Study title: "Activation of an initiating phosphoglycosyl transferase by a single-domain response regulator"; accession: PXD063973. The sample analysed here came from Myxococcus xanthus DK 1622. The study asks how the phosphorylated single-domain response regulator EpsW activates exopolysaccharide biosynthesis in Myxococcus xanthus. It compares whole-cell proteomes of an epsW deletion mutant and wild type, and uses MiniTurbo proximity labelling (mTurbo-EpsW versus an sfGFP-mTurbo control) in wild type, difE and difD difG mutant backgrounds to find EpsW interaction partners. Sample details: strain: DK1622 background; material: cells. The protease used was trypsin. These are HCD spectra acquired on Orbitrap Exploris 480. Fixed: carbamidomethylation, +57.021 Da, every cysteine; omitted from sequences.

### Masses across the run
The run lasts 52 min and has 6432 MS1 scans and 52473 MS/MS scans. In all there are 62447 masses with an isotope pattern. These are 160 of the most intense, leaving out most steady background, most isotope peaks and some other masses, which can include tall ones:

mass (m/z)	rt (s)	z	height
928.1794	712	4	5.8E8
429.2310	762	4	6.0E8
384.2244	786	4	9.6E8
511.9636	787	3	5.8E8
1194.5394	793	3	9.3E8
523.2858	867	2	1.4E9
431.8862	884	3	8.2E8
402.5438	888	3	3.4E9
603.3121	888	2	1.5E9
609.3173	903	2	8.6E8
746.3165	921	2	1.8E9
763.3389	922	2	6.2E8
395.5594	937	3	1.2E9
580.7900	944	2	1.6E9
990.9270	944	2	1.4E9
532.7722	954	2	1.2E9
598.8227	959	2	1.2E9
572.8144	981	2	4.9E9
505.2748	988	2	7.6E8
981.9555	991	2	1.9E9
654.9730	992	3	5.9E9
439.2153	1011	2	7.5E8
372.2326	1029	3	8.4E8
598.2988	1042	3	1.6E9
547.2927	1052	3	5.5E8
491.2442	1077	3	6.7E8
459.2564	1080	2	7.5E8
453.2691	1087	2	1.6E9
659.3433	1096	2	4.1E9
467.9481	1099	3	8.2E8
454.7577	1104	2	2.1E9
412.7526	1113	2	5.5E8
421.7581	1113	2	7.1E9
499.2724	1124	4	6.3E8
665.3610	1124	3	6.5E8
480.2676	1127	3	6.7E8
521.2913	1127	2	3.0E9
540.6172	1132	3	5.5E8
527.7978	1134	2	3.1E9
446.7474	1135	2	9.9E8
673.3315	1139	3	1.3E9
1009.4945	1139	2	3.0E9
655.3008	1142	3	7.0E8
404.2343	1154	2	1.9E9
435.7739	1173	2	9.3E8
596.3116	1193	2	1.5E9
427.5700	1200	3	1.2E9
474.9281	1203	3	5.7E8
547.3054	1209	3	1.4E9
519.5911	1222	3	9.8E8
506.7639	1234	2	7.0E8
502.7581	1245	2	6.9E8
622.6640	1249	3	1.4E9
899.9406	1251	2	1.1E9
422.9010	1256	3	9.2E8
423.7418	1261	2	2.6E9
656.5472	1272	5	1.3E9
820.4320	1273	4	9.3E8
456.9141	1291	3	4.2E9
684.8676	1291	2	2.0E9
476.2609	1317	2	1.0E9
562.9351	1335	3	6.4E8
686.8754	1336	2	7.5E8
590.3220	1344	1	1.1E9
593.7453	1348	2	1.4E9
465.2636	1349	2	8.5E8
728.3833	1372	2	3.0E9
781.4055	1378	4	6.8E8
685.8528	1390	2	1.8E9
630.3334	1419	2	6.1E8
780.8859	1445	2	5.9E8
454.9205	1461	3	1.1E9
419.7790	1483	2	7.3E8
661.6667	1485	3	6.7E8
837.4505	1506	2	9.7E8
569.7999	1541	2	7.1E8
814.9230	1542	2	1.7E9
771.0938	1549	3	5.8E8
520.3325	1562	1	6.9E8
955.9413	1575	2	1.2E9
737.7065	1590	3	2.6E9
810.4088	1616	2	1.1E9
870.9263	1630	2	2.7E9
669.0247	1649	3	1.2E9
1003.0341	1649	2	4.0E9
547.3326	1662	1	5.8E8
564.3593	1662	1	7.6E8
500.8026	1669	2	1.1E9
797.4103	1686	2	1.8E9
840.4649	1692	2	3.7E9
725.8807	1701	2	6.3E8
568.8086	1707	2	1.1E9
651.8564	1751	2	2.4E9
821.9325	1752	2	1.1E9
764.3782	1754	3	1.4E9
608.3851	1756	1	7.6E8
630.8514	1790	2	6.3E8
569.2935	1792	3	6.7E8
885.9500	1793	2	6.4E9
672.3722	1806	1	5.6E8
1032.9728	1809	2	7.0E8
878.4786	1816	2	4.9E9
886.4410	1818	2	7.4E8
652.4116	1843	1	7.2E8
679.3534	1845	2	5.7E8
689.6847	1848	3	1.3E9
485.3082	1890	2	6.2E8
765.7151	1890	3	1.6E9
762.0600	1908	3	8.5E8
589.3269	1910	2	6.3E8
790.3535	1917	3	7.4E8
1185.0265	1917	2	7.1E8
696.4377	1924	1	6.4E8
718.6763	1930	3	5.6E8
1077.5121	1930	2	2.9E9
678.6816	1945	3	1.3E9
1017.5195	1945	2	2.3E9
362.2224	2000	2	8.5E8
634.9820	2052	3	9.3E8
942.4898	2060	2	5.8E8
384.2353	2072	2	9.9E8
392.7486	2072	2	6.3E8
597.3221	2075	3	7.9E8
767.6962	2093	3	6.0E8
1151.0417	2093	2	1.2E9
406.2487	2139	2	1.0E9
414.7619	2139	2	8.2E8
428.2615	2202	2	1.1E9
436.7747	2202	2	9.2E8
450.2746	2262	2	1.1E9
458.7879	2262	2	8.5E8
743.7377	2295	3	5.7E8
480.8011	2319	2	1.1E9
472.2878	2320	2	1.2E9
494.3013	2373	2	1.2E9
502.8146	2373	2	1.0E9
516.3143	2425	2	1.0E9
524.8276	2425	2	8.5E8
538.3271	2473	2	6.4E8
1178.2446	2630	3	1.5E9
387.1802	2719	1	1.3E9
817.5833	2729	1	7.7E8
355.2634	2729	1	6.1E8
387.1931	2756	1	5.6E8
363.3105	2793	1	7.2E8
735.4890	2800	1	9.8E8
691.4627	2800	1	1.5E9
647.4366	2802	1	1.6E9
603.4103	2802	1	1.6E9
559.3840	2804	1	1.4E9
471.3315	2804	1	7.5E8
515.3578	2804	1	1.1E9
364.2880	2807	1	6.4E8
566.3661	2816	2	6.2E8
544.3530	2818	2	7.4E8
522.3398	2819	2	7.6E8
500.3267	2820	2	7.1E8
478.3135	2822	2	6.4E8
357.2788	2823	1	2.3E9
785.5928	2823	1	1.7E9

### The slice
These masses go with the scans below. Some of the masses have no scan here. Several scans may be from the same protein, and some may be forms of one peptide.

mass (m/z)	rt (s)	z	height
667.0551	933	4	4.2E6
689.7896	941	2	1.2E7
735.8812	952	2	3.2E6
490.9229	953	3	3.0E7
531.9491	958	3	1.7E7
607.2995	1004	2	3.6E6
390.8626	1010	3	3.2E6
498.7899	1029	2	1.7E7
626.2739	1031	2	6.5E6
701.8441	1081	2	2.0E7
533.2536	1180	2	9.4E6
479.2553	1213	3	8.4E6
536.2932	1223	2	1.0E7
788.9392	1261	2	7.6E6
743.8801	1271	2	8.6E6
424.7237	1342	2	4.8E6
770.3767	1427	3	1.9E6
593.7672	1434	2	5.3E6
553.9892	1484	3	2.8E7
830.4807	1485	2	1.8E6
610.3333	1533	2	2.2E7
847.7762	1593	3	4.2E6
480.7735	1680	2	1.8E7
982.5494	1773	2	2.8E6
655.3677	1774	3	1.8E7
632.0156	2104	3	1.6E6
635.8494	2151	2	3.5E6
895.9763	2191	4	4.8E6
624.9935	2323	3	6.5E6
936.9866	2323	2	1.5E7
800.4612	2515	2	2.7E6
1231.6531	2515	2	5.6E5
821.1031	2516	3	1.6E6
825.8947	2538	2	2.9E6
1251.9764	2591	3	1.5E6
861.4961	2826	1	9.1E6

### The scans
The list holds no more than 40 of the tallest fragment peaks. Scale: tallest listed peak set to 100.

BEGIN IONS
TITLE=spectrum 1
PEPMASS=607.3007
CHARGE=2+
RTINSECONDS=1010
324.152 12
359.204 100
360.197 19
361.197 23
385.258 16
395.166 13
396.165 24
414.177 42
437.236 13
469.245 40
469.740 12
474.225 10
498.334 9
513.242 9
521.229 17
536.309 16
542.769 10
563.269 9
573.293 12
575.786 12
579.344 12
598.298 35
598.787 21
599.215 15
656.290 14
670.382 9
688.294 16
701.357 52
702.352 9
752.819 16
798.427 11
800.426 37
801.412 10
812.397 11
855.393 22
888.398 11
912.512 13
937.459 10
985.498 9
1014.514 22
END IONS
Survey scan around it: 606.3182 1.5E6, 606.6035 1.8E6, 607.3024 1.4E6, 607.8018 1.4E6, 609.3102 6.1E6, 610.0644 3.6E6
Fragment annotation: 359.204: y3 +PSR, 474.225: y4 +D, 573.293: y5 +V, 701.357: y6 +Q, 800.426: y7 +V, 469.245: y8++ +H, 414.177: b3 +EFH, 513.242: b4 +V, 855.393: b7 +QVD, 396.165: b3-H2O, 598.298: parent-H2O++, 598.787: parent-NH3++
Plausible peptides:
  EFHVQVDPSR (almost certain)
From: Heavy metal efflux pump, CzcA family (MXAN_7437, Q1CVN1)

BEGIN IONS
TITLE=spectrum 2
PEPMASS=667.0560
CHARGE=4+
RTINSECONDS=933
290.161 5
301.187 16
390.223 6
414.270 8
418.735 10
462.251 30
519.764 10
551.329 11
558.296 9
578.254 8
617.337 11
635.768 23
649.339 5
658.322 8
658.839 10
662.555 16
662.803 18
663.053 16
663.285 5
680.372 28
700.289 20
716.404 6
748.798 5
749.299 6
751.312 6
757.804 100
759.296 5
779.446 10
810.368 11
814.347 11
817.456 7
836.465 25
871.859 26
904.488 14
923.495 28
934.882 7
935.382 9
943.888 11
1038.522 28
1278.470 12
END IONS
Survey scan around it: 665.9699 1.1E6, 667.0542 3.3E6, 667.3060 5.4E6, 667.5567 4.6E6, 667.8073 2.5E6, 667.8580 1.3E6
Fragment annotation: 301.187: y3 +GPK, 414.270: y4 +I, 551.329: y5 +H, 680.372: y6 +E, 779.446: y7 +V, 390.223: y7++, 836.465: y8 +G, 418.735: y8++, 923.495: y9 +S, 462.251: y9++, 1038.522: y10 +D, 519.764: y10++, 810.368: y23+++, 578.254: b11++, 635.768: b12++ +D, 700.289: b13++ +E, 757.804: b14++ +D, 814.347: b15++ +L, 871.859: b16++ +D, 943.888: b18++ +SG, 751.312: b21+++ +VEH, 290.161: b3-H2O, 748.798: b14-H2O++, 934.882: b18-H2O++, 662.555: parent-H2O++++, 662.803: parent-NH3++++, 663.053: parent-NH3++++ iso1, 749.299: b14-H2O++ iso1, 935.382: b18-H2O++ iso1
Plausible peptides:
  HVASTGSRDDEDEDLDSGVEHIGPK (almost certain)
From: Heavy metal efflux pump, CzcA family (MXAN_7437, Q1CVN1)

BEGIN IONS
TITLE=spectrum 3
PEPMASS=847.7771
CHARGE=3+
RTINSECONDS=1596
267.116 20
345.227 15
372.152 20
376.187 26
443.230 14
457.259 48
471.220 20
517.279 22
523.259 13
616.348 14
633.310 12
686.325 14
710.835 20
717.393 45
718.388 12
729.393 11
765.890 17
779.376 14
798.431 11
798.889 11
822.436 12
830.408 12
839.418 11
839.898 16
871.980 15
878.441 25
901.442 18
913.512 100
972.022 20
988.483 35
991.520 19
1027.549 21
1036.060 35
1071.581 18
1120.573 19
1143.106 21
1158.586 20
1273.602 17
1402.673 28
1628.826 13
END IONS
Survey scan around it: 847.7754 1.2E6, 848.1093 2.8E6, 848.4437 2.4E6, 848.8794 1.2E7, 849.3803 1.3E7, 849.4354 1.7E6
Fragment annotation: 345.227: y3 +VAR, 517.279: y5 +GD, 616.348: y6 +V, 717.393: y7 +T, 913.512: y9 +PV, 457.259: y9++, 1071.581: y11 +GT, 1402.673: y14 +SED, 765.890: y15++ +K, 822.436: y16++ +L, 871.980: y17++ +V, 972.022: y19++ +SI, 1036.060: y20++ +Q, 1143.106: y22++ +DV, 372.152: b4, 471.220: b5 +V, 1628.826: b16, 443.230: y4-NH3, 1027.549: y20-NH3++
Plausible peptides:
  GAQDVQSIVLKSEDGTPVTVGDVAR (almost certain)
From: Heavy metal efflux pump, CzcA family (MXAN_7437, Q1CVN1)

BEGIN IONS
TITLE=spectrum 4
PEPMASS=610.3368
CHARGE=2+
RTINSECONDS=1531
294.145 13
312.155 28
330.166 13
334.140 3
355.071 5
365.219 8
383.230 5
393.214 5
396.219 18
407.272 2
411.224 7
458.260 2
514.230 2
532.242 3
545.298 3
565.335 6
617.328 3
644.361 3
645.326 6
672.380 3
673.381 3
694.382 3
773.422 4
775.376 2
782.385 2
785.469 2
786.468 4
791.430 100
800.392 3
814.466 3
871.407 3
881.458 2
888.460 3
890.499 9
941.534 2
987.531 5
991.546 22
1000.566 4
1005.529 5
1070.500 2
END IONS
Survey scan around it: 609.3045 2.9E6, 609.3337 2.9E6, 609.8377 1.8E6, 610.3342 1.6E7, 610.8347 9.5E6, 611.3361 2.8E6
Fragment annotation: 565.335: y5, 694.382: y6 +E, 791.430: y7 +P, 396.219: y7++, 890.499: y8 +V, 991.546: y9 +T, 330.166: b3 +EVT, 773.422: y7-H2O, 312.155: b3-H2O, 411.224: b4-H2O, 532.242: internal PEGTF, 645.326: internal PEGTFL
Plausible peptides:
  EVTVPEGTFLK (highly likely)
From: Heavy metal efflux pump, CzcA family (MXAN_7437, Q1CVN1)
Probable co-eluting peptide: WRGDLAGDAAGLVSPDVK (3+, m/z 609.65): 458.260: y4, 644.361: y6, 814.466: y8, 871.407: b8, 1070.500: b11

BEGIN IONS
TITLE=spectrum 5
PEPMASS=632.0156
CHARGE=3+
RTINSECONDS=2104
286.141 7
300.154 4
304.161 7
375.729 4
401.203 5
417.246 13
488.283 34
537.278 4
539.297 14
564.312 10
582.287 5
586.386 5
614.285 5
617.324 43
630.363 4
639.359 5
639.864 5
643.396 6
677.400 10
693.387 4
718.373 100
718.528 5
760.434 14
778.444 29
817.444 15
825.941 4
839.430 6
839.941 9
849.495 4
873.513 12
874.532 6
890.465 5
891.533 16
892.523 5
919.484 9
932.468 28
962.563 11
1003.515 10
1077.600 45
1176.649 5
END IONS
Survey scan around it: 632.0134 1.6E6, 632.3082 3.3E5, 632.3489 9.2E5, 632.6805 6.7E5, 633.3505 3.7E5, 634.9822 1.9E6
Fragment annotation: 304.161: y2 +ER, 417.246: y3 +L, 488.283: y4 +A, 617.324: y5 +E, 718.373: y6 +T, 817.444: y7 +V, 932.468: y8 +D, 1003.515: y9 +A, 564.312: b5, 677.400: b6 +L, 778.444: b7 +T, 891.533: b8 +L, 962.563: b9 +A, 1077.600: b10 +D, 539.297: b10++, 1176.649: b11 +V, 639.359: b12++ +T, 760.434: b7-H2O, 873.513: b8-H2O, 630.363: b12-H2O++, 286.141: internal ADV, 300.154: internal LAD, 401.203: internal TLAD, 639.864: b12++ iso1
Plausible peptides:
  LLAHELTLADVTEALER (almost certain)
From: Heavy metal efflux pump, CzcA family (MXAN_7437, Q1CVN1)

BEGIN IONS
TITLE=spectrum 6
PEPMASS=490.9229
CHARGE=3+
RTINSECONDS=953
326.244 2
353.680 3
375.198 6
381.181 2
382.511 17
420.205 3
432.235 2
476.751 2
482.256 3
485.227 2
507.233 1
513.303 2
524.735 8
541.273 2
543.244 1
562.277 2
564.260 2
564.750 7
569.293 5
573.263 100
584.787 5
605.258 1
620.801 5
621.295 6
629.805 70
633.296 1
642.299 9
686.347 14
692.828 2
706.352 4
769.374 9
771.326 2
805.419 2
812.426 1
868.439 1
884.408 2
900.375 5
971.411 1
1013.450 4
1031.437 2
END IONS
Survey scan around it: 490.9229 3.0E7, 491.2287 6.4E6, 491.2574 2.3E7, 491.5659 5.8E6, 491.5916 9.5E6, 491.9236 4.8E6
Fragment annotation: 375.198: y3 +EAR, 605.258: y5 +DD, 381.181: y6++ +R, 524.735: y9++ +GTE, 573.263: y10++ +P, 382.511: y10+++, 629.805: y11++ +L, 420.205: y11+++, 686.347: y12++ +I, 326.244: b3 +VIL, 1031.437: y9-NH3, 564.260: y10-H2O++, 564.750: y10-NH3++, 620.801: y11-H2O++, 621.295: y11-NH3++, 541.273: internal PGTER
Plausible peptides:
  VILPGTERDDEAR (almost certain)
From: Heavy metal efflux pump, CzcA family (MXAN_7437, Q1CVN1)

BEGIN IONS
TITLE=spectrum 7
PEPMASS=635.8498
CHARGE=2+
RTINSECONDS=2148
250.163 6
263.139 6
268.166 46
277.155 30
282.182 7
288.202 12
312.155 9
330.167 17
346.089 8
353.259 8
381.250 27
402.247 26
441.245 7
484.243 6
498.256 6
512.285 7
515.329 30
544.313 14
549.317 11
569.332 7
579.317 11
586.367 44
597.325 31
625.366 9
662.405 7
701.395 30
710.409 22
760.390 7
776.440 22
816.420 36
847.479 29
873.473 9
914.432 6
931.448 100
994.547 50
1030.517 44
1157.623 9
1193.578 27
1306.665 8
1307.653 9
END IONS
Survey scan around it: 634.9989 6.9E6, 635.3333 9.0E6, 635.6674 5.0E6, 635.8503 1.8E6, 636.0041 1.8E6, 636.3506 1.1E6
Fragment annotation: 288.202: y2 +LR, 549.317: y4 +NF, 662.405: y5 +I, 776.440: y6 +N, 847.479: y7 +A, 994.547: y8 +F, 1157.623: y9 +Y, 579.317: y9++, 277.155: b2 +LY
Plausible peptides:
  LYFANINFLR (almost certain)
From: Alginate export domain-containing protein (MXAN_3830, Q1D5R1)

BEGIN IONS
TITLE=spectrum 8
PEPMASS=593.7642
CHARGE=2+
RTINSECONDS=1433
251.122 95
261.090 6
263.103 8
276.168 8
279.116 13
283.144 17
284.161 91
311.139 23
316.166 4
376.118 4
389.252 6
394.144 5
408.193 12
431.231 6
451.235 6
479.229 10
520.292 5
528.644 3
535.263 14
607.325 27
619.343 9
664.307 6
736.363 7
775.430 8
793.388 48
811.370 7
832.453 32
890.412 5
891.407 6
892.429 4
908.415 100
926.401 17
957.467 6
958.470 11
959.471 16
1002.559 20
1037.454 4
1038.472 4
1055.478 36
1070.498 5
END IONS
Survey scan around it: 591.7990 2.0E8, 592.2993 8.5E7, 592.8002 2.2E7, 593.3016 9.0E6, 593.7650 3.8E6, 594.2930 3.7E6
Fragment annotation: 276.168: y2 +TR, 389.252: y3 +L, 520.292: y4 +M, 607.325: y5 +S, 736.363: y6 +E, 793.388: y7 +G, 908.415: y8 +D, 1055.478: y9 +F, 279.116: b2 +MF, 394.144: b3 +D, 890.412: y8-H2O, 251.122: a2, 263.103: internal FD
Plausible peptides:
  MFDGESMLTR (almost certain)
From: Alginate export domain-containing protein (MXAN_3830, Q1D5R1)

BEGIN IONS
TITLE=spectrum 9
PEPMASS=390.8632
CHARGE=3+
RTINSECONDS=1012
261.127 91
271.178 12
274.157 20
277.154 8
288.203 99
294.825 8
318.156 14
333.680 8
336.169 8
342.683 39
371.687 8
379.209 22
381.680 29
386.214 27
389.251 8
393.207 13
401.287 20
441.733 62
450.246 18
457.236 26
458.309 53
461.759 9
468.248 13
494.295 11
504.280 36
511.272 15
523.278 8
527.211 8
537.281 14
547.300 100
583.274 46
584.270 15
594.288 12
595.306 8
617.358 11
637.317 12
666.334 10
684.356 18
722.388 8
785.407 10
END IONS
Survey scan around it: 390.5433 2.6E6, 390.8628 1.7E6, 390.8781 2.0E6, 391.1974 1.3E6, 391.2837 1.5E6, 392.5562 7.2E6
Fragment annotation: 386.214: y3 +PNR, 523.278: y4 +H, 637.317: y5 +N, 457.236: y7++ +YL
Plausible peptides:
  AWYLNHPNR (more likely than not)
From: Alginate export domain-containing protein (MXAN_3830, Q1D5R1), if the peptide is right

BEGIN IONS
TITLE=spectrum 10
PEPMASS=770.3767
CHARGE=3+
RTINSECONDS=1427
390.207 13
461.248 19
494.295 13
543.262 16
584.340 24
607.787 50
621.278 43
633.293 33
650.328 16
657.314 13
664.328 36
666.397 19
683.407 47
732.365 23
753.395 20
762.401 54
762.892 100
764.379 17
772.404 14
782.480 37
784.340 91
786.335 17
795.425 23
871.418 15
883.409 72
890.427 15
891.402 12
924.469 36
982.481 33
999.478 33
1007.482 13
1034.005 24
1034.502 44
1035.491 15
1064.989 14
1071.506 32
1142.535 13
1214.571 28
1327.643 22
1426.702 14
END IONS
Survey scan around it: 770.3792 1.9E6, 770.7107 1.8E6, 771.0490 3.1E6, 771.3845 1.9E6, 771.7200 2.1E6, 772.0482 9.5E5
Fragment annotation: 390.207: y4, 461.248: y5 +A, 621.278: y6 +C, 784.340: y7 +Y, 883.409: y8 +V, 982.481: y9 +V, 1034.005: y18++, 543.262: b9++, 1214.571: b10 +E, 607.787: b10++, 1327.643: b11 +L, 664.328: b11++, 1426.702: b12 +V, 764.379: parent-H2O+++, 1034.502: y18++ iso1
Plausible peptides:
  IESQVQRDEELVVYCAGGTR (highly likely)
From: Molybdopterin-synthase adenylyltransferase (MXAN_2588, Q1D966)

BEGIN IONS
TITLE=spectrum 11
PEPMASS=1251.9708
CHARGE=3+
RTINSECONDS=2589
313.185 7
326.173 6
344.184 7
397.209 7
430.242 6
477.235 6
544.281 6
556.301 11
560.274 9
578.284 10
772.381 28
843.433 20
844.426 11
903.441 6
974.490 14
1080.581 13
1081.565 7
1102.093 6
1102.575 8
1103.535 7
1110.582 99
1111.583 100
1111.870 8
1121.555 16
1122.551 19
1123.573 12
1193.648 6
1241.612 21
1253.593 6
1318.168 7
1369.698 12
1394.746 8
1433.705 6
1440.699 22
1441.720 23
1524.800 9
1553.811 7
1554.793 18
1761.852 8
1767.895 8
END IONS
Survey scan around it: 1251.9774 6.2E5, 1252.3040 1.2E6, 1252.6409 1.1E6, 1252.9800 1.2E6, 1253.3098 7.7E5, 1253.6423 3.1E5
Fragment annotation: 772.381: y6, 843.433: y7 +A, 1110.582: y10 +PGL, 1241.612: y11 +M, 1369.698: y12 +Q, 1440.699: y13 +A, 1553.811: y14 +I, 477.235: b4, 578.284: b5 +T, 903.441: b8 +PVE, 974.490: b9 +A, 1121.555: b10 +F, 1102.093: y20-H2O++, 1102.575: y20-NH3++, 560.274: b5-H2O, 1103.535: b10-H2O, 313.185: internal VNV, 326.173: internal PVE, 344.184: internal LET, 397.209: internal PVEA, 544.281: internal PVEAF, 1111.583: y10 iso1, 1122.551: b10 iso1
Plausible peptides:
  AYLETPVEAFPDVTNLQVNVIAQMPGLAPEEIER (highly likely)
From: Heavy metal efflux pump, CzcA family (MXAN_7437, Q1CVN1)

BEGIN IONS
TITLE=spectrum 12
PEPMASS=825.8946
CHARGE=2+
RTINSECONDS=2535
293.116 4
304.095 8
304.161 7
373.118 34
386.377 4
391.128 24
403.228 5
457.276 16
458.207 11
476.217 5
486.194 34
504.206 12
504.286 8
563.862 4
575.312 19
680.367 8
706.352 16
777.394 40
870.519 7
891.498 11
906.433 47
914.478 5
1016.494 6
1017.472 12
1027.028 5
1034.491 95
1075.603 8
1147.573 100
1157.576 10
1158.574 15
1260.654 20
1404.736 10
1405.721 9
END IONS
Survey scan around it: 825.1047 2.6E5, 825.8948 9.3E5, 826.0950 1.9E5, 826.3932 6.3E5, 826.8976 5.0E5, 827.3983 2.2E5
Fragment annotation: 304.161: y2 +ER, 403.228: y3 +V, 575.312: y5 +AT, 706.352: y6 +M, 777.394: y7 +A, 906.433: y8 +E, 1034.491: y9 +Q, 1147.573: y10 +I, 1260.654: y11 +I, 304.095: b3 +DMG, 391.128: b4 +S, 504.206: b5 +I, 1016.494: y9-H2O, 1017.472: y9-NH3, 373.118: b4-H2O, 486.194: b5-H2O, 476.217: a5
Plausible peptides:
  DMGSIIQEAMATVER (almost certain)
From: Heavy metal efflux pump, CzcA family (MXAN_7437, Q1CVN1)

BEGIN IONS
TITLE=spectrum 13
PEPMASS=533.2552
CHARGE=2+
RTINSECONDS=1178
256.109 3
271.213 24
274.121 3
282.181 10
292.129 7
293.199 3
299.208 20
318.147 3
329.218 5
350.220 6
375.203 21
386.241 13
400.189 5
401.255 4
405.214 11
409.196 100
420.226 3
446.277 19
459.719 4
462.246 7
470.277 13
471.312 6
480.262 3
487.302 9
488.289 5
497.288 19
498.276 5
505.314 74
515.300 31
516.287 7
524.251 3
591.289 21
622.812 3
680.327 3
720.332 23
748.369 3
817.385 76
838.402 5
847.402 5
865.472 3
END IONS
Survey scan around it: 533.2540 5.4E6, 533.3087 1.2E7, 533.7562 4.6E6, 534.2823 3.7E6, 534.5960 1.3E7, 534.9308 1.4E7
Fragment annotation: 462.246: y3 +TWR, 591.289: y4 +E, 720.332: y5 +E, 817.385: y6 +P, 409.196: y6++, 459.719: y7++ +T, 400.189: y6-H2O++, 524.251: parent-H2O++
Plausible peptides:
  FTPEETWR (almost certain)
From: Heavy metal efflux pump, CzcA family (MXAN_7437, Q1CVN1)

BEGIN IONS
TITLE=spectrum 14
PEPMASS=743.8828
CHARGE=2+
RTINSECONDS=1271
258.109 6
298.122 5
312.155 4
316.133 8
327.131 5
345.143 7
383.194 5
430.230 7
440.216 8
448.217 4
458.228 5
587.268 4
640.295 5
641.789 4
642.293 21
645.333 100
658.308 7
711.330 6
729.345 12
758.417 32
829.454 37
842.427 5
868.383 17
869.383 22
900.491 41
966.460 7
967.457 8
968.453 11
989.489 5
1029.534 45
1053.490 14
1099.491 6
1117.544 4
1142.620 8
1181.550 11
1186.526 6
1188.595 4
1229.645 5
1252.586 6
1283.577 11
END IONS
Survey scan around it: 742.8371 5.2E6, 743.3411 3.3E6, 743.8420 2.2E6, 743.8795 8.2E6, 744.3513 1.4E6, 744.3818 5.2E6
Fragment annotation: 645.333: y7, 758.417: y8 +L, 829.454: y9 +A, 900.491: y10 +A, 1029.534: y11 +E, 1142.620: y12 +L, 1229.645: y13 +S, 258.109: b3 +AGE, 345.143: b4 +S, 458.228: b5 +L, 587.268: b6 +E, 658.308: b7 +A, 729.345: b8 +A, 842.427: b9 +L, 327.131: b4-H2O, 440.216: b5-H2O, 640.295: b7-H2O, 711.330: b8-H2O, 430.230: a5
Plausible peptides:
  AGESLEAALPAGASSR (highly likely)
From: Heavy metal efflux pump, CzcA family (MXAN_7437, Q1CVN1)

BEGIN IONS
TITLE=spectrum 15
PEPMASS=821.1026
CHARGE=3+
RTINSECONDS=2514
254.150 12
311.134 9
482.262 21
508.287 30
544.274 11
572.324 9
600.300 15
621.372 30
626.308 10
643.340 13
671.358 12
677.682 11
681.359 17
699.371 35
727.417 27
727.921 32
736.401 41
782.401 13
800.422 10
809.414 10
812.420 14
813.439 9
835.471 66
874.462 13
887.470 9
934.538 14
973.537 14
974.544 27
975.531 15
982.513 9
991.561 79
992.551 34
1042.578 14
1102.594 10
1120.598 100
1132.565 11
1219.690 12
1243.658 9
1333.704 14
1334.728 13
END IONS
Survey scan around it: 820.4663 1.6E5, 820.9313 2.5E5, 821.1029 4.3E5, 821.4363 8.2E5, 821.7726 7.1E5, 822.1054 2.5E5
Fragment annotation: 508.287: y4, 621.372: y5 +L, 736.401: y6 +D, 835.471: y7 +V, 934.538: y8 +V, 991.561: y9 +G, 1120.598: y10 +E, 1219.690: y11 +V, 1333.704: y12 +N, 600.300: b6, 699.371: b7 +V, 800.422: b8 +T, 973.537: y9-H2O, 974.544: y9-NH3, 1102.594: y10-H2O, 254.150: b3-H2O, 681.359: b7-H2O, 782.401: b8-H2O, 982.513: b10-H2O
Plausible peptides:
  GTLEQAVTSLQNVEGVVDLGLYR (almost certain)
From: Heavy metal efflux pump, CzcA family (MXAN_7437, Q1CVN1)

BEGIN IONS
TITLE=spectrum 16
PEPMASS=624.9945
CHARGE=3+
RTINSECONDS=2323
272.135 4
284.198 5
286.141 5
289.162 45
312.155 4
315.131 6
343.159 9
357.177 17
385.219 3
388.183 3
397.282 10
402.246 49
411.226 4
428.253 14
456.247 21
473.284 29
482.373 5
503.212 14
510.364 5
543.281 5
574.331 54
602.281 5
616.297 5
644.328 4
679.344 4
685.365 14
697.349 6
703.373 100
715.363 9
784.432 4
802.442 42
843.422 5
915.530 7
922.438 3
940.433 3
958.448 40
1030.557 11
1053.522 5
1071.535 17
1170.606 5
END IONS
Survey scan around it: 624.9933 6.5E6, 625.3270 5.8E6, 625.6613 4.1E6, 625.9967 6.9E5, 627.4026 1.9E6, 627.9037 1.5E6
Fragment annotation: 289.162: y3 +GGR, 402.246: y4 +L, 473.284: y5 +A, 574.331: y6 +T, 703.373: y7 +E, 802.442: y8 +V, 915.530: y9 +L, 1030.557: y10 +D, 357.177: b4, 456.247: b5 +V, 543.281: b6 +S, 644.328: b7 +T, 715.363: b8 +A, 843.422: b9 +Q, 958.448: b10 +D, 1071.535: b11 +L, 1170.606: b12 +V, 272.135: y3-NH3, 385.219: y4-NH3, 685.365: y7-H2O, 784.432: y8-H2O, 697.349: b8-H2O, 940.433: b10-H2O, 1053.522: b11-H2O, 428.253: a5, 286.141: internal GID, 315.131: internal AQD, 388.183: internal STAQ
Plausible peptides:
  AGIDVSTAQDLVETALGGR (almost certain)
From: Heavy metal efflux pump, CzcA family (MXAN_7437, Q1CVN1)

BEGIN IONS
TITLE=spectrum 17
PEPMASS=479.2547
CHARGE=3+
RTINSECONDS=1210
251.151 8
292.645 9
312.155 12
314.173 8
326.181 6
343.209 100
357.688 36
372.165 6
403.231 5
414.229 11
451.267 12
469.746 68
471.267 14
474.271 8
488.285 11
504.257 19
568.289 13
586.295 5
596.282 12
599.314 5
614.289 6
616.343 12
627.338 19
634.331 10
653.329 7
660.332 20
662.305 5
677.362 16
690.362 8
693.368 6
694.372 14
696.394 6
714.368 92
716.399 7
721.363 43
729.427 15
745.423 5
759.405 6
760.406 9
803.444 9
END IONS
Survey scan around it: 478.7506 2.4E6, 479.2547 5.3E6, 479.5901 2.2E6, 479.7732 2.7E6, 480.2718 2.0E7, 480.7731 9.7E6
Fragment annotation: 403.231: y4, 474.271: y5 +A, 660.332: y7 +GE, 759.405: y8 +V, 251.151: b2 +HL, 451.267: b4 +SL, 677.362: b6 +PE
Plausible peptides:
  HLSLPEVGEAGQAK (highly likely)
From: Molybdopterin-synthase adenylyltransferase (MXAN_2588, Q1D966)

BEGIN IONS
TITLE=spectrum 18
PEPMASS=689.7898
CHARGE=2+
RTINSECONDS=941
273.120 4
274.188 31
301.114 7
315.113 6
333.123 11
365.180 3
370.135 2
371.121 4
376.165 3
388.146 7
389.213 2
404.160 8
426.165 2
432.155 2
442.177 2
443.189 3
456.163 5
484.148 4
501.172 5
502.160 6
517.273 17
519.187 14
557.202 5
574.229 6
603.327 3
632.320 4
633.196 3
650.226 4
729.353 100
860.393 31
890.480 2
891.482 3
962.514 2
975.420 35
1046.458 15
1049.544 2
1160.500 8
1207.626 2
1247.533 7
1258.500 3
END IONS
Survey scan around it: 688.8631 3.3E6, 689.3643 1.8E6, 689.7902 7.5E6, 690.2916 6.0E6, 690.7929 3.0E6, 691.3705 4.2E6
Fragment annotation: 274.188: y2 +VR, 389.213: y3 +D, 517.273: y5 +GA, 729.353: y7 +PD, 365.180: y7++, 860.393: y8 +M, 975.420: y9 +D, 1046.458: y10 +A, 1160.500: y11 +N, 1247.533: y12 +S, 333.123: b3 +MSN, 404.160: b4 +A, 519.187: b5 +D, 650.226: b6 +M, 315.113: b3-H2O, 501.172: b5-H2O, 502.160: b5-NH3, 633.196: b6-NH3, 376.165: a4, 273.120: internal SNA, 301.114: internal NAD, 388.146: internal SNAD, 432.155: internal NADM
Plausible peptides:
  MSNADMPDGADVR (almost certain)
From: Heavy metal efflux pump, CzcA family (MXAN_7437, Q1CVN1)

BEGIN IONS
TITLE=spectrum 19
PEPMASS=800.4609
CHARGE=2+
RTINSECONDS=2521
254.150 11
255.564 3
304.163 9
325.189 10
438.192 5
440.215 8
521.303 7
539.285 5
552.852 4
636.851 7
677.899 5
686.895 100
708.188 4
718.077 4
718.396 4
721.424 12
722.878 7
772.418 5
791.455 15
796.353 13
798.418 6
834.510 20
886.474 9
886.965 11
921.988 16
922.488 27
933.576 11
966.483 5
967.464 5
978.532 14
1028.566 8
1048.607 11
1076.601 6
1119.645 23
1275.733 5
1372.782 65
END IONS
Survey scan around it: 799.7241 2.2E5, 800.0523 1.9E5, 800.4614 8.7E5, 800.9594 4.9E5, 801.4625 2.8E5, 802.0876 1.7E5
Fragment annotation: 521.303: y5, 721.424: y7 +SL, 834.510: y8 +L, 933.576: y9 +V, 1048.607: y10 +D, 1119.645: y11 +A, 1275.733: y13 +GV, 1372.782: y14 +P, 686.895: y14++, 325.189: b3 +QVP, 677.899: y14-H2O++, 791.455: parent-H2O++, 254.150: internal VPG, 440.215: internal PGVAD, 539.285: internal PGVADV
Plausible peptides:
  QVPGVADVLSLGGFLK (almost certain)
From: Heavy metal efflux pump, CzcA family (MXAN_7437, Q1CVN1)

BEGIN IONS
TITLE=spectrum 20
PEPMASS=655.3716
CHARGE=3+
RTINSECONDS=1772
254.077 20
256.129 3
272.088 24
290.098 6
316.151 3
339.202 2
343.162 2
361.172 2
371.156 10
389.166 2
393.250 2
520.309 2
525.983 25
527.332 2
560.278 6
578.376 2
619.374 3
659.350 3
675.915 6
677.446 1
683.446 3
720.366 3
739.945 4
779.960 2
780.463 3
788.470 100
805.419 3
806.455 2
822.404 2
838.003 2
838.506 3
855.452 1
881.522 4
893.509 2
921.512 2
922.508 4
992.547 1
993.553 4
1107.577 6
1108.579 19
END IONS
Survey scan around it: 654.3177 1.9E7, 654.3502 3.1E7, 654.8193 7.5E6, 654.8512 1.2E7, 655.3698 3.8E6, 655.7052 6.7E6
Fragment annotation: 527.332: y5, 619.374: y11++, 675.915: y12++ +L, 739.945: y13++ +Q, 788.470: y14++ +P, 838.003: y15++ +V, 881.522: y16++ +S, 290.098: b3 +DSS, 389.166: b4 +V, 779.960: y14-NH3++, 272.088: b3-H2O, 371.156: b4-H2O, 361.172: a4, 339.202: internal PQL, 780.463: y14-NH3++ iso1, 838.506: y15++ iso1
Plausible peptides:
  DSSVPQLQVVLDRPALAR (highly likely)
From: Heavy metal efflux pump, CzcA family (MXAN_7437, Q1CVN1)

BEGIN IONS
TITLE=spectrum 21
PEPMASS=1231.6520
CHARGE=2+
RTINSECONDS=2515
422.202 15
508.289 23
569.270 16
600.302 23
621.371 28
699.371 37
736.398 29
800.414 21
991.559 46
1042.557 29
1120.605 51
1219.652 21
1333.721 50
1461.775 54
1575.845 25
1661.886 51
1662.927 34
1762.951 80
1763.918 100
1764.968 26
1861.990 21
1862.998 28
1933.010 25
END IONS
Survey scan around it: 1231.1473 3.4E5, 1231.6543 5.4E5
Fragment annotation: 508.289: y4, 621.371: y5 +L, 736.398: y6 +D, 991.559: y9 +GVV, 1120.605: y10 +E, 1219.652: y11 +V, 1333.721: y12 +N, 1461.775: y13 +Q, 1661.886: y15 +SL, 1762.951: y16 +T, 1861.990: y17 +V, 1933.010: y18 +A, 600.302: b6, 699.371: b7 +V, 800.414: b8 +T, 1862.998: y17 iso1
Plausible peptides:
  GTLEQAVTSLQNVEGVVDLGLYR with an M+1 precursor (almost certain)
From: Heavy metal efflux pump, CzcA family (MXAN_7437, Q1CVN1)

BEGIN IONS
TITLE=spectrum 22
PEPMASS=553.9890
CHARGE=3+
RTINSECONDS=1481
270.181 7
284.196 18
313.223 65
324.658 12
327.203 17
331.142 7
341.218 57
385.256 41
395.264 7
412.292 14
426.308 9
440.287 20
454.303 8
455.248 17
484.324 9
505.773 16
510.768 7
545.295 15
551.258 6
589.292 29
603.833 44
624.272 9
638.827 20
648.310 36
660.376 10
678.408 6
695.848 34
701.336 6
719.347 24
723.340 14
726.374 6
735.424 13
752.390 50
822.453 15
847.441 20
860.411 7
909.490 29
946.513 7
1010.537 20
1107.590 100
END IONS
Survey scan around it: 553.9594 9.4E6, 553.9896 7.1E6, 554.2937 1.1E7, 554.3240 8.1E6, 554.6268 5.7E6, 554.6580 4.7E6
Fragment annotation: 385.256: y3 +PLR, 484.324: y4 +V, 678.408: y6 +GH, 735.424: y7 +G, 822.453: y8 +S, 909.490: y9 +S, 455.248: y9++, 1010.537: y10 +T, 505.773: y10++, 1107.590: y11 +P, 603.833: y12++ +V, 660.376: y13++ +L, 341.218: b4, 454.303: b5 +L, 545.295: y11-H2O++, 313.223: a4, 426.308: a5, 284.196: internal GIL
Plausible peptides:
  IGGILVPTSSGGHVPLR (almost certain)
From: Heavy metal efflux pump, CzcA family (MXAN_7437, Q1CVN1)
Probable co-eluting peptide: GVLNVCAVKAPGFGDR (3+, m/z 553.96): 270.181: b3, 551.258: y5, 648.310: y6, 719.347: y7, 847.441: y8, 946.513: y9

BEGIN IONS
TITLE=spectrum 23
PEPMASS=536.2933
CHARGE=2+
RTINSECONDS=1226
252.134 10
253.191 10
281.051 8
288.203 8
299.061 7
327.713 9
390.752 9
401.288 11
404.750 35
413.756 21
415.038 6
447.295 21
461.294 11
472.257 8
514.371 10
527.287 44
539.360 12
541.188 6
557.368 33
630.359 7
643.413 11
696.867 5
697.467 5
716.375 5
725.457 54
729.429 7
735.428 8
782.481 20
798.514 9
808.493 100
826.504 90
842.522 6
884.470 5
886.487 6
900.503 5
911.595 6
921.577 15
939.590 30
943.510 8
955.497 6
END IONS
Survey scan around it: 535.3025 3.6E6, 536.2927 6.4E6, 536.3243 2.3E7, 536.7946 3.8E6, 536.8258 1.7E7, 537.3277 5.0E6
Fragment annotation: 288.203: y2 +IR, 401.288: y3 +L, 514.371: y4 +L, 643.413: y5 +E, 886.487: y7 +DQ, 943.510: y8 +G, 472.257: y8++, 541.188: b5-NH3, 527.287: parent-H2O++
Plausible peptides:
  QGDQELLIR (almost certain)
From: Heavy metal efflux pump, CzcA family (MXAN_7437, Q1CVN1)

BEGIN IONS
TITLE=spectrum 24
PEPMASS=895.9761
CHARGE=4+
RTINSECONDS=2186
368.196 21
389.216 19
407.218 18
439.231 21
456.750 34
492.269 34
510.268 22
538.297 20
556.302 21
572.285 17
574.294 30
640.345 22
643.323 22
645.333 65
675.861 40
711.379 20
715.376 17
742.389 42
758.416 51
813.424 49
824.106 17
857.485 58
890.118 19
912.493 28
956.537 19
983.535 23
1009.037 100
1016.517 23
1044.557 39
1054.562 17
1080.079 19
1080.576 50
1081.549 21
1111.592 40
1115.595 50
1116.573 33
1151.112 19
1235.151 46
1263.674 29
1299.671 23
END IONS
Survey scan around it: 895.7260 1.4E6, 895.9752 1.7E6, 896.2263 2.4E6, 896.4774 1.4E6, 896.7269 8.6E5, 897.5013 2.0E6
Fragment annotation: nothing assigned
Plausible peptides: unknown
Part of the spectrum fits: WGVSAAAVAVAAGPAAAAAPVEEKTEFTVVLANAGANK (4+, m/z 895.73): 389.216: y4, 572.285: b6, 574.294: y6, 643.323: b7, 645.333: y7, 742.389: b8, 758.416: y8, 813.424: b9, 857.485: y9, 912.493: b10, 983.535: b11, 1054.562: b12, 1111.592: b13

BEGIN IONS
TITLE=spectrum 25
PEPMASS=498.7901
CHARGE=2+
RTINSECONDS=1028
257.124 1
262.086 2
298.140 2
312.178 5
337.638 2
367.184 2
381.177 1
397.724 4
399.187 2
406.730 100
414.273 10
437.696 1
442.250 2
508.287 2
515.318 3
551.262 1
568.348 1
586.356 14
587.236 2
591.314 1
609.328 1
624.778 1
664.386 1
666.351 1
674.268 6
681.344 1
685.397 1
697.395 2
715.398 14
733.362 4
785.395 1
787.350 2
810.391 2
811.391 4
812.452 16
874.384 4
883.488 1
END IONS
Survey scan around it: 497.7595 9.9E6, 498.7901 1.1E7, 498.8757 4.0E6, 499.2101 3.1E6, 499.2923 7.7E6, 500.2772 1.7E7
Fragment annotation: 414.273: y4, 515.318: y5 +T, 586.356: y6 +A, 715.398: y7 +E, 812.452: y8 +P, 406.730: y8++, 883.488: y9 +A, 442.250: y9++, 568.348: y6-H2O, 697.395: y7-H2O, 397.724: y8-H2O++, 298.140: internal APE, 399.187: internal PEAT, 609.328: internal PEATPL
Plausible peptides:
  LAPEATPLGK (almost certain)
From: Heavy metal efflux pump, CzcA family (MXAN_7437, Q1CVN1)
Probable co-eluting peptide: DMM[Oxidation]NLSLSCDHR (3+, m/z 498.88): 312.178: y2, 587.236: y4, 674.268: y5, 787.350: y6, 874.384: y7

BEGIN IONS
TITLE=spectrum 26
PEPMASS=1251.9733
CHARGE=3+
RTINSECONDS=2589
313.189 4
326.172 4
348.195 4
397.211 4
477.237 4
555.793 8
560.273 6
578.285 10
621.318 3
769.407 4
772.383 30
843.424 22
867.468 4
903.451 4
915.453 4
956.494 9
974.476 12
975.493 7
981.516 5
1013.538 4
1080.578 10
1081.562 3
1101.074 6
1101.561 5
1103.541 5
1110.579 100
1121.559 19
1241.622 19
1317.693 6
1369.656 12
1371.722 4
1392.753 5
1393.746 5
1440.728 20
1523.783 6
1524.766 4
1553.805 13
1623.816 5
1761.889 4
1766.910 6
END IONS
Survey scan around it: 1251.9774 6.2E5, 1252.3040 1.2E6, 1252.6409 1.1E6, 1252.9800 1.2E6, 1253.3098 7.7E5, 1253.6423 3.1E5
The same precursor as scan 11 and at about the same time. The peaks in common include that scan's b9, b10, y6, y7, y10, y11, y13 and y14.
Fragment annotation: 772.383: y6, 843.424: y7 +A, 956.494: y8 +L, 1013.538: y9 +G, 1110.579: y10 +P, 555.793: y10++, 1241.622: y11 +M, 621.318: y11++, 1369.656: y12 +Q, 1440.728: y13 +A, 1553.805: y14 +I, 1766.910: y16 +NV, 348.195: b3 +AYL, 477.237: b4 +E, 578.285: b5 +T, 903.451: b8 +PVE, 974.476: b9 +A, 1121.559: b10 +F, 560.273: b5-H2O, 1103.541: b10-H2O, 313.189: internal VNV, 326.172: internal PVE, 397.211: internal PVEA
Plausible peptides:
  AYLETPVEAFPDVTNLQVNVIAQMPGLAPEEIER (highly likely)
From: Heavy metal efflux pump, CzcA family (MXAN_7437, Q1CVN1)

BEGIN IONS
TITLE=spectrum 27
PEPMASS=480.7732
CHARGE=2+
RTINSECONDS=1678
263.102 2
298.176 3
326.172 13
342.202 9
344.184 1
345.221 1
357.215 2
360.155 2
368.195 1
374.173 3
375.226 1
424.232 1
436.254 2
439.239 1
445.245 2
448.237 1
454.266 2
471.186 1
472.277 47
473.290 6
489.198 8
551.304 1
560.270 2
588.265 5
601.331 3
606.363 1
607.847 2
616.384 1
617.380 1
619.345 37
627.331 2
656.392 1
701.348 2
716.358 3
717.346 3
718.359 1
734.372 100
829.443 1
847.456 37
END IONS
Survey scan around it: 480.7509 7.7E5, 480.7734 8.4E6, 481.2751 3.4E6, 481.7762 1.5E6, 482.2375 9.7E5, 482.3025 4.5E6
Fragment annotation: 375.226: y3 +EVK, 472.277: y4 +P, 619.345: y5 +F, 734.372: y6 +D, 847.456: y7 +L, 424.232: y7++, 342.202: b3 +LLD, 357.215: y3-H2O, 454.266: y4-H2O, 601.331: y5-H2O, 716.358: y6-H2O, 717.346: y6-NH3, 829.443: y7-H2O, 263.102: internal DF, 326.172: internal PEV, 360.155: internal DFP, 374.173: internal FPE, 489.198: internal DFPE
Plausible peptides:
  LLDFPEVK (almost certain)
From: Heavy metal efflux pump, CzcA family (MXAN_7437, Q1CVN1)

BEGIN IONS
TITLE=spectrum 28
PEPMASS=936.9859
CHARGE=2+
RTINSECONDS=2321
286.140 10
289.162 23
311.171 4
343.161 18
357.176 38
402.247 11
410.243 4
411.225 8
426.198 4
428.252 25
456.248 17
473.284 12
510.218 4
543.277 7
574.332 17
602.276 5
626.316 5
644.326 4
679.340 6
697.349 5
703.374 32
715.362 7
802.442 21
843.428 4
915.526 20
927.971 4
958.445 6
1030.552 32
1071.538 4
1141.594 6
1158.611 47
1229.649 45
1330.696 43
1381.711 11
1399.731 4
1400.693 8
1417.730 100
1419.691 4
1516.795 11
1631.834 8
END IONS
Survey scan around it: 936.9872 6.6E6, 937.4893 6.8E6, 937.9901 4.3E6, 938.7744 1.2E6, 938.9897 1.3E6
The same neutral mass as scan 16, at another charge and at about the same time. Recurring here: scan 16's y3, y4, y5, y6, y7, y8, y9 and y10.
Fragment annotation: 289.162: y3 +GGR, 402.247: y4 +L, 473.284: y5 +A, 574.332: y6 +T, 703.374: y7 +E, 802.442: y8 +V, 915.526: y9 +L, 1030.552: y10 +D, 1158.611: y11 +Q, 1229.649: y12 +A, 1330.696: y13 +T, 1417.730: y14 +S, 1516.795: y15 +V, 1631.834: y16 +D, 357.176: b4, 456.248: b5 +V, 543.277: b6 +S, 644.326: b7 +T, 715.362: b8 +A, 843.428: b9 +Q, 958.445: b10 +D, 1071.538: b11 +L, 1400.693: b14 +VET, 1141.594: y11-NH3, 626.316: b7-H2O, 697.349: b8-H2O, 428.252: a5, 286.140: internal GID
Plausible peptides:
  AGIDVSTAQDLVETALGGR (almost certain)
From: Heavy metal efflux pump, CzcA family (MXAN_7437, Q1CVN1)

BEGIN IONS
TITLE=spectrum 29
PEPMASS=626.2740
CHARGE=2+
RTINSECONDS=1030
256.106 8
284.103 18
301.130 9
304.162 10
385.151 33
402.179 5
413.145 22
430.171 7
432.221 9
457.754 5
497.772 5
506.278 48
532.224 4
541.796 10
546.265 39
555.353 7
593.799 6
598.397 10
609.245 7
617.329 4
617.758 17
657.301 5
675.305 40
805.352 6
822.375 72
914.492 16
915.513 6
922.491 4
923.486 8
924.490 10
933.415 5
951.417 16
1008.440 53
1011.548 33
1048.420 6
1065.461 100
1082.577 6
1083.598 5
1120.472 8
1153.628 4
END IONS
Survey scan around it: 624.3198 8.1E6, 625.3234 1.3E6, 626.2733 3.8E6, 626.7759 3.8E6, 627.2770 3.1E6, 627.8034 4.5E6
Fragment annotation: 304.162: y2 +ER, 432.221: y3 +Q, 546.265: y4 +N, 675.305: y5 +E, 822.375: y6 +F, 951.417: y7 +E, 1008.440: y8 +G, 1065.461: y9 +G, 301.130: b3 +WGG, 430.171: b4 +E, 657.301: y5-H2O, 805.352: y6-NH3, 933.415: y7-H2O, 402.179: a4, 617.758: parent-NH3++
Plausible peptides:
  WGGEFENQER (almost certain)
From: Heavy metal efflux pump, CzcA family (MXAN_7437, Q1CVN1)

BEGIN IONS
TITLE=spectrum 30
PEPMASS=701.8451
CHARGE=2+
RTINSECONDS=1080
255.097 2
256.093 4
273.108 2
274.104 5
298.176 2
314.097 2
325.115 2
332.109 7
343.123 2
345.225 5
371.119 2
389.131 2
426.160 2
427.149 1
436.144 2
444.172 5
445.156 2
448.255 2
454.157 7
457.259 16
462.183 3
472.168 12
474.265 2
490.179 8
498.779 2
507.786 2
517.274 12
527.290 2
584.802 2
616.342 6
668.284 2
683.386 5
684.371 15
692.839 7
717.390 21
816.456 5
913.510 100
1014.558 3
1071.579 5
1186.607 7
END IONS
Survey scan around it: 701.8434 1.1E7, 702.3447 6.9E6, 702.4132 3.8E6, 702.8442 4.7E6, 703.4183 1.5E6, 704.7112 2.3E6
Against scan 3, the neutral mass is about 1138.63 Da lighter. Shared peaks include that scan's y3, y5, y6, y7, y9, y9++ and y11.
Fragment annotation: 345.225: y3 +VAR, 517.274: y5 +GD, 616.342: y6 +V, 717.390: y7 +T, 816.456: y8 +V, 913.510: y9 +P, 457.259: y9++, 1014.558: y10 +T, 507.786: y10++, 1071.579: y11 +G, 1186.607: y12 +D, 332.109: b3 +SED, 389.131: b4 +G, 490.179: b5 +T, 448.255: y9-H2O++, 498.779: y10-H2O++, 527.290: y11-H2O++, 584.802: y12-H2O++, 314.097: b3-H2O, 371.119: b4-H2O, 472.168: b5-H2O, 668.284: b7-H2O, 462.183: a5, 692.839: parent-H2O++, 256.093: internal DGT-H2O, 274.104: internal DGT, 298.176: internal TPV
Plausible peptides:
  SEDGTPVTVGDVAR (almost certain)
From: Heavy metal efflux pump, CzcA family (MXAN_7437, Q1CVN1)

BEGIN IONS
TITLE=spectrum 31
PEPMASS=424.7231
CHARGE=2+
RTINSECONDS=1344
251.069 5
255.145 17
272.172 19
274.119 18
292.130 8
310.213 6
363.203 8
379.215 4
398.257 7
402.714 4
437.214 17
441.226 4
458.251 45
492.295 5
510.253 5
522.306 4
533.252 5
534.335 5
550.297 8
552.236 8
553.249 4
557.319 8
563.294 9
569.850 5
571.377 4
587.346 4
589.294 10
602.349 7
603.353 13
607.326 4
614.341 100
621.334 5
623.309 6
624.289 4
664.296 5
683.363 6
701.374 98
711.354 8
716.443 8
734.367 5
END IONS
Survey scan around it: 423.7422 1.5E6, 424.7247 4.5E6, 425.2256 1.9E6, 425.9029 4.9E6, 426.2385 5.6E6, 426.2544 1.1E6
Fragment annotation: 272.172: y2 +PR, 458.251: y3 +W, 557.319: y4 +V, 614.341: y5 +G, 701.374: y6 +S, 292.130: b3 +FSG, 255.145: y2-NH3, 441.226: y3-NH3, 683.363: y6-H2O, 274.119: b3-H2O
Plausible peptides:
  FSGVWPR (almost certain)
From: Alginate export domain-containing protein (MXAN_3830, Q1D5R1)

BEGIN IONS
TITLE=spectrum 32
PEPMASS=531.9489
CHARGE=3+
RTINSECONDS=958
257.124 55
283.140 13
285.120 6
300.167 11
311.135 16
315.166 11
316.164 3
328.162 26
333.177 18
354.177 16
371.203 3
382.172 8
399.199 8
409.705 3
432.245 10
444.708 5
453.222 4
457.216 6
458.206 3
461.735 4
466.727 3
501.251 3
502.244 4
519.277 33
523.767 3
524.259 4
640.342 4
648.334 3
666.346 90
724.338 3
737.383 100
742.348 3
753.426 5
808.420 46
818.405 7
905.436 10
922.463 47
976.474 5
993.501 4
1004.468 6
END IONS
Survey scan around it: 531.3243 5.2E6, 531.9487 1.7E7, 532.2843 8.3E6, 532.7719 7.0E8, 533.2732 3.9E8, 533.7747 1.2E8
Fragment annotation: 640.342: y6, 753.426: y7 +L, 457.216: b4, 742.348: b7 +PST, 724.338: b7-H2O
Plausible peptides:
  RGENPSTVLEGVHAK (highly likely)
From: Heavy metal efflux pump, CzcA family (MXAN_7437, Q1CVN1)
Probable co-eluting peptide: AANAAFSVEGK (2+, m/z 532.77): 257.124: b3, 328.162: b4, 333.177: y3, 399.199: b5, 432.245: y4, 519.277: y5, 666.346: y6, 737.383: y7, 808.420: y8, 922.463: y9, 993.501: y10

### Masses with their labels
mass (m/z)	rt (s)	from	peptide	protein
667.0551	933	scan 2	HVASTGSRDDEDEDLDSGVEHIGPK	Heavy metal efflux pump, CzcA family (Q1CVN1)
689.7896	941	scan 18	MSNADMPDGADVR	Heavy metal efflux pump, CzcA family (Q1CVN1)
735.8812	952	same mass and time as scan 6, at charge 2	VILPGTERDDEAR	Heavy metal efflux pump, CzcA family (Q1CVN1)
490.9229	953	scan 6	VILPGTERDDEAR	Heavy metal efflux pump, CzcA family (Q1CVN1)
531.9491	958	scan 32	RGENPSTVLEGVHAK	Heavy metal efflux pump, CzcA family (Q1CVN1)
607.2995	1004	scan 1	EFHVQVDPSR	Heavy metal efflux pump, CzcA family (Q1CVN1)
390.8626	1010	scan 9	AWYLNHPNR (uncertain)	Alginate export domain-containing protein (Q1D5R1), if the peptide is right
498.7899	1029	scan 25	LAPEATPLGK	Heavy metal efflux pump, CzcA family (Q1CVN1)
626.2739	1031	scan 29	WGGEFENQER	Heavy metal efflux pump, CzcA family (Q1CVN1)
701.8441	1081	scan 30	SEDGTPVTVGDVAR	Heavy metal efflux pump, CzcA family (Q1CVN1)
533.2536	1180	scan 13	FTPEETWR	Heavy metal efflux pump, CzcA family (Q1CVN1)
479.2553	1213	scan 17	HLSLPEVGEAGQAK	Molybdopterin-synthase adenylyltransferase (Q1D966)
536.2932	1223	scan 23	QGDQELLIR	Heavy metal efflux pump, CzcA family (Q1CVN1)
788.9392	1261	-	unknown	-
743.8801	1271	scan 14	AGESLEAALPAGASSR	Heavy metal efflux pump, CzcA family (Q1CVN1)
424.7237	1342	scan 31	FSGVWPR	Alginate export domain-containing protein (Q1D5R1)
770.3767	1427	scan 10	IESQVQRDEELVVYCAGGTR	Molybdopterin-synthase adenylyltransferase (Q1D966)
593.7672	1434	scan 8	MFDGESMLTR	Alginate export domain-containing protein (Q1D5R1)
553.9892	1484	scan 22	IGGILVPTSSGGHVPLR	Heavy metal efflux pump, CzcA family (Q1CVN1)
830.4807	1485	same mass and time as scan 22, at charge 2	IGGILVPTSSGGHVPLR	Heavy metal efflux pump, CzcA family (Q1CVN1)
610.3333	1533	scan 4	EVTVPEGTFLK	Heavy metal efflux pump, CzcA family (Q1CVN1)
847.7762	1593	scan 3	GAQDVQSIVLKSEDGTPVTVGDVAR	Heavy metal efflux pump, CzcA family (Q1CVN1)
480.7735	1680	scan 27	LLDFPEVK	Heavy metal efflux pump, CzcA family (Q1CVN1)
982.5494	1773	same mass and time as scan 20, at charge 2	DSSVPQLQVVLDRPALAR	Heavy metal efflux pump, CzcA family (Q1CVN1)
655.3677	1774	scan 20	DSSVPQLQVVLDRPALAR	Heavy metal efflux pump, CzcA family (Q1CVN1)
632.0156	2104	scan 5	LLAHELTLADVTEALER	Heavy metal efflux pump, CzcA family (Q1CVN1)
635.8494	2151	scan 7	LYFANINFLR	Alginate export domain-containing protein (Q1D5R1)
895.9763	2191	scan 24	unknown	-
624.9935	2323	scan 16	AGIDVSTAQDLVETALGGR	Heavy metal efflux pump, CzcA family (Q1CVN1)
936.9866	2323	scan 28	AGIDVSTAQDLVETALGGR	Heavy metal efflux pump, CzcA family (Q1CVN1)
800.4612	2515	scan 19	QVPGVADVLSLGGFLK	Heavy metal efflux pump, CzcA family (Q1CVN1)
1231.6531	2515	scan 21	GTLEQAVTSLQNVEGVVDLGLYR with an M+1 precursor	Heavy metal efflux pump, CzcA family (Q1CVN1)
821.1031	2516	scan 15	GTLEQAVTSLQNVEGVVDLGLYR	Heavy metal efflux pump, CzcA family (Q1CVN1)
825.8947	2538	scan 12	DMGSIIQEAMATVER	Heavy metal efflux pump, CzcA family (Q1CVN1)
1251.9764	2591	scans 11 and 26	AYLETPVEAFPDVTNLQVNVIAQMPGLAPEEIER	Heavy metal efflux pump, CzcA family (Q1CVN1)
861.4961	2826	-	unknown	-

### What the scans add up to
- Scans 1, 2, 3, 4, 5, 6, 11, 12, 13, 14, 15, 16, 18, 19, 20, 21, 22, 23, 25, 26, 27, 28, 29, 30 and 32: 22 peptides of Heavy metal efflux pump, CzcA family (MXAN_7437, Q1CVN1). These scans cover residues 30-63, 114-136, 166-208, 220-228, 235-259, 288-302, 584-591, 618-625, 684-743, 759-788, 821-856, 943-958 and 1020-1044 of its 1057 residues.
- Scans 7, 8 and 31: 3 peptides of Alginate export domain-containing protein (MXAN_3830, Q1D5R1). These scans cover residues 60-69, 87-96 and 247-253 of its 325 residues. Scan 9 may belong here too.
- Scans 10 and 17: 2 peptides of Molybdopterin-synthase adenylyltransferase (MXAN_2588, Q1D966). These scans cover residues 76-95 and 145-158 of its 399 residues.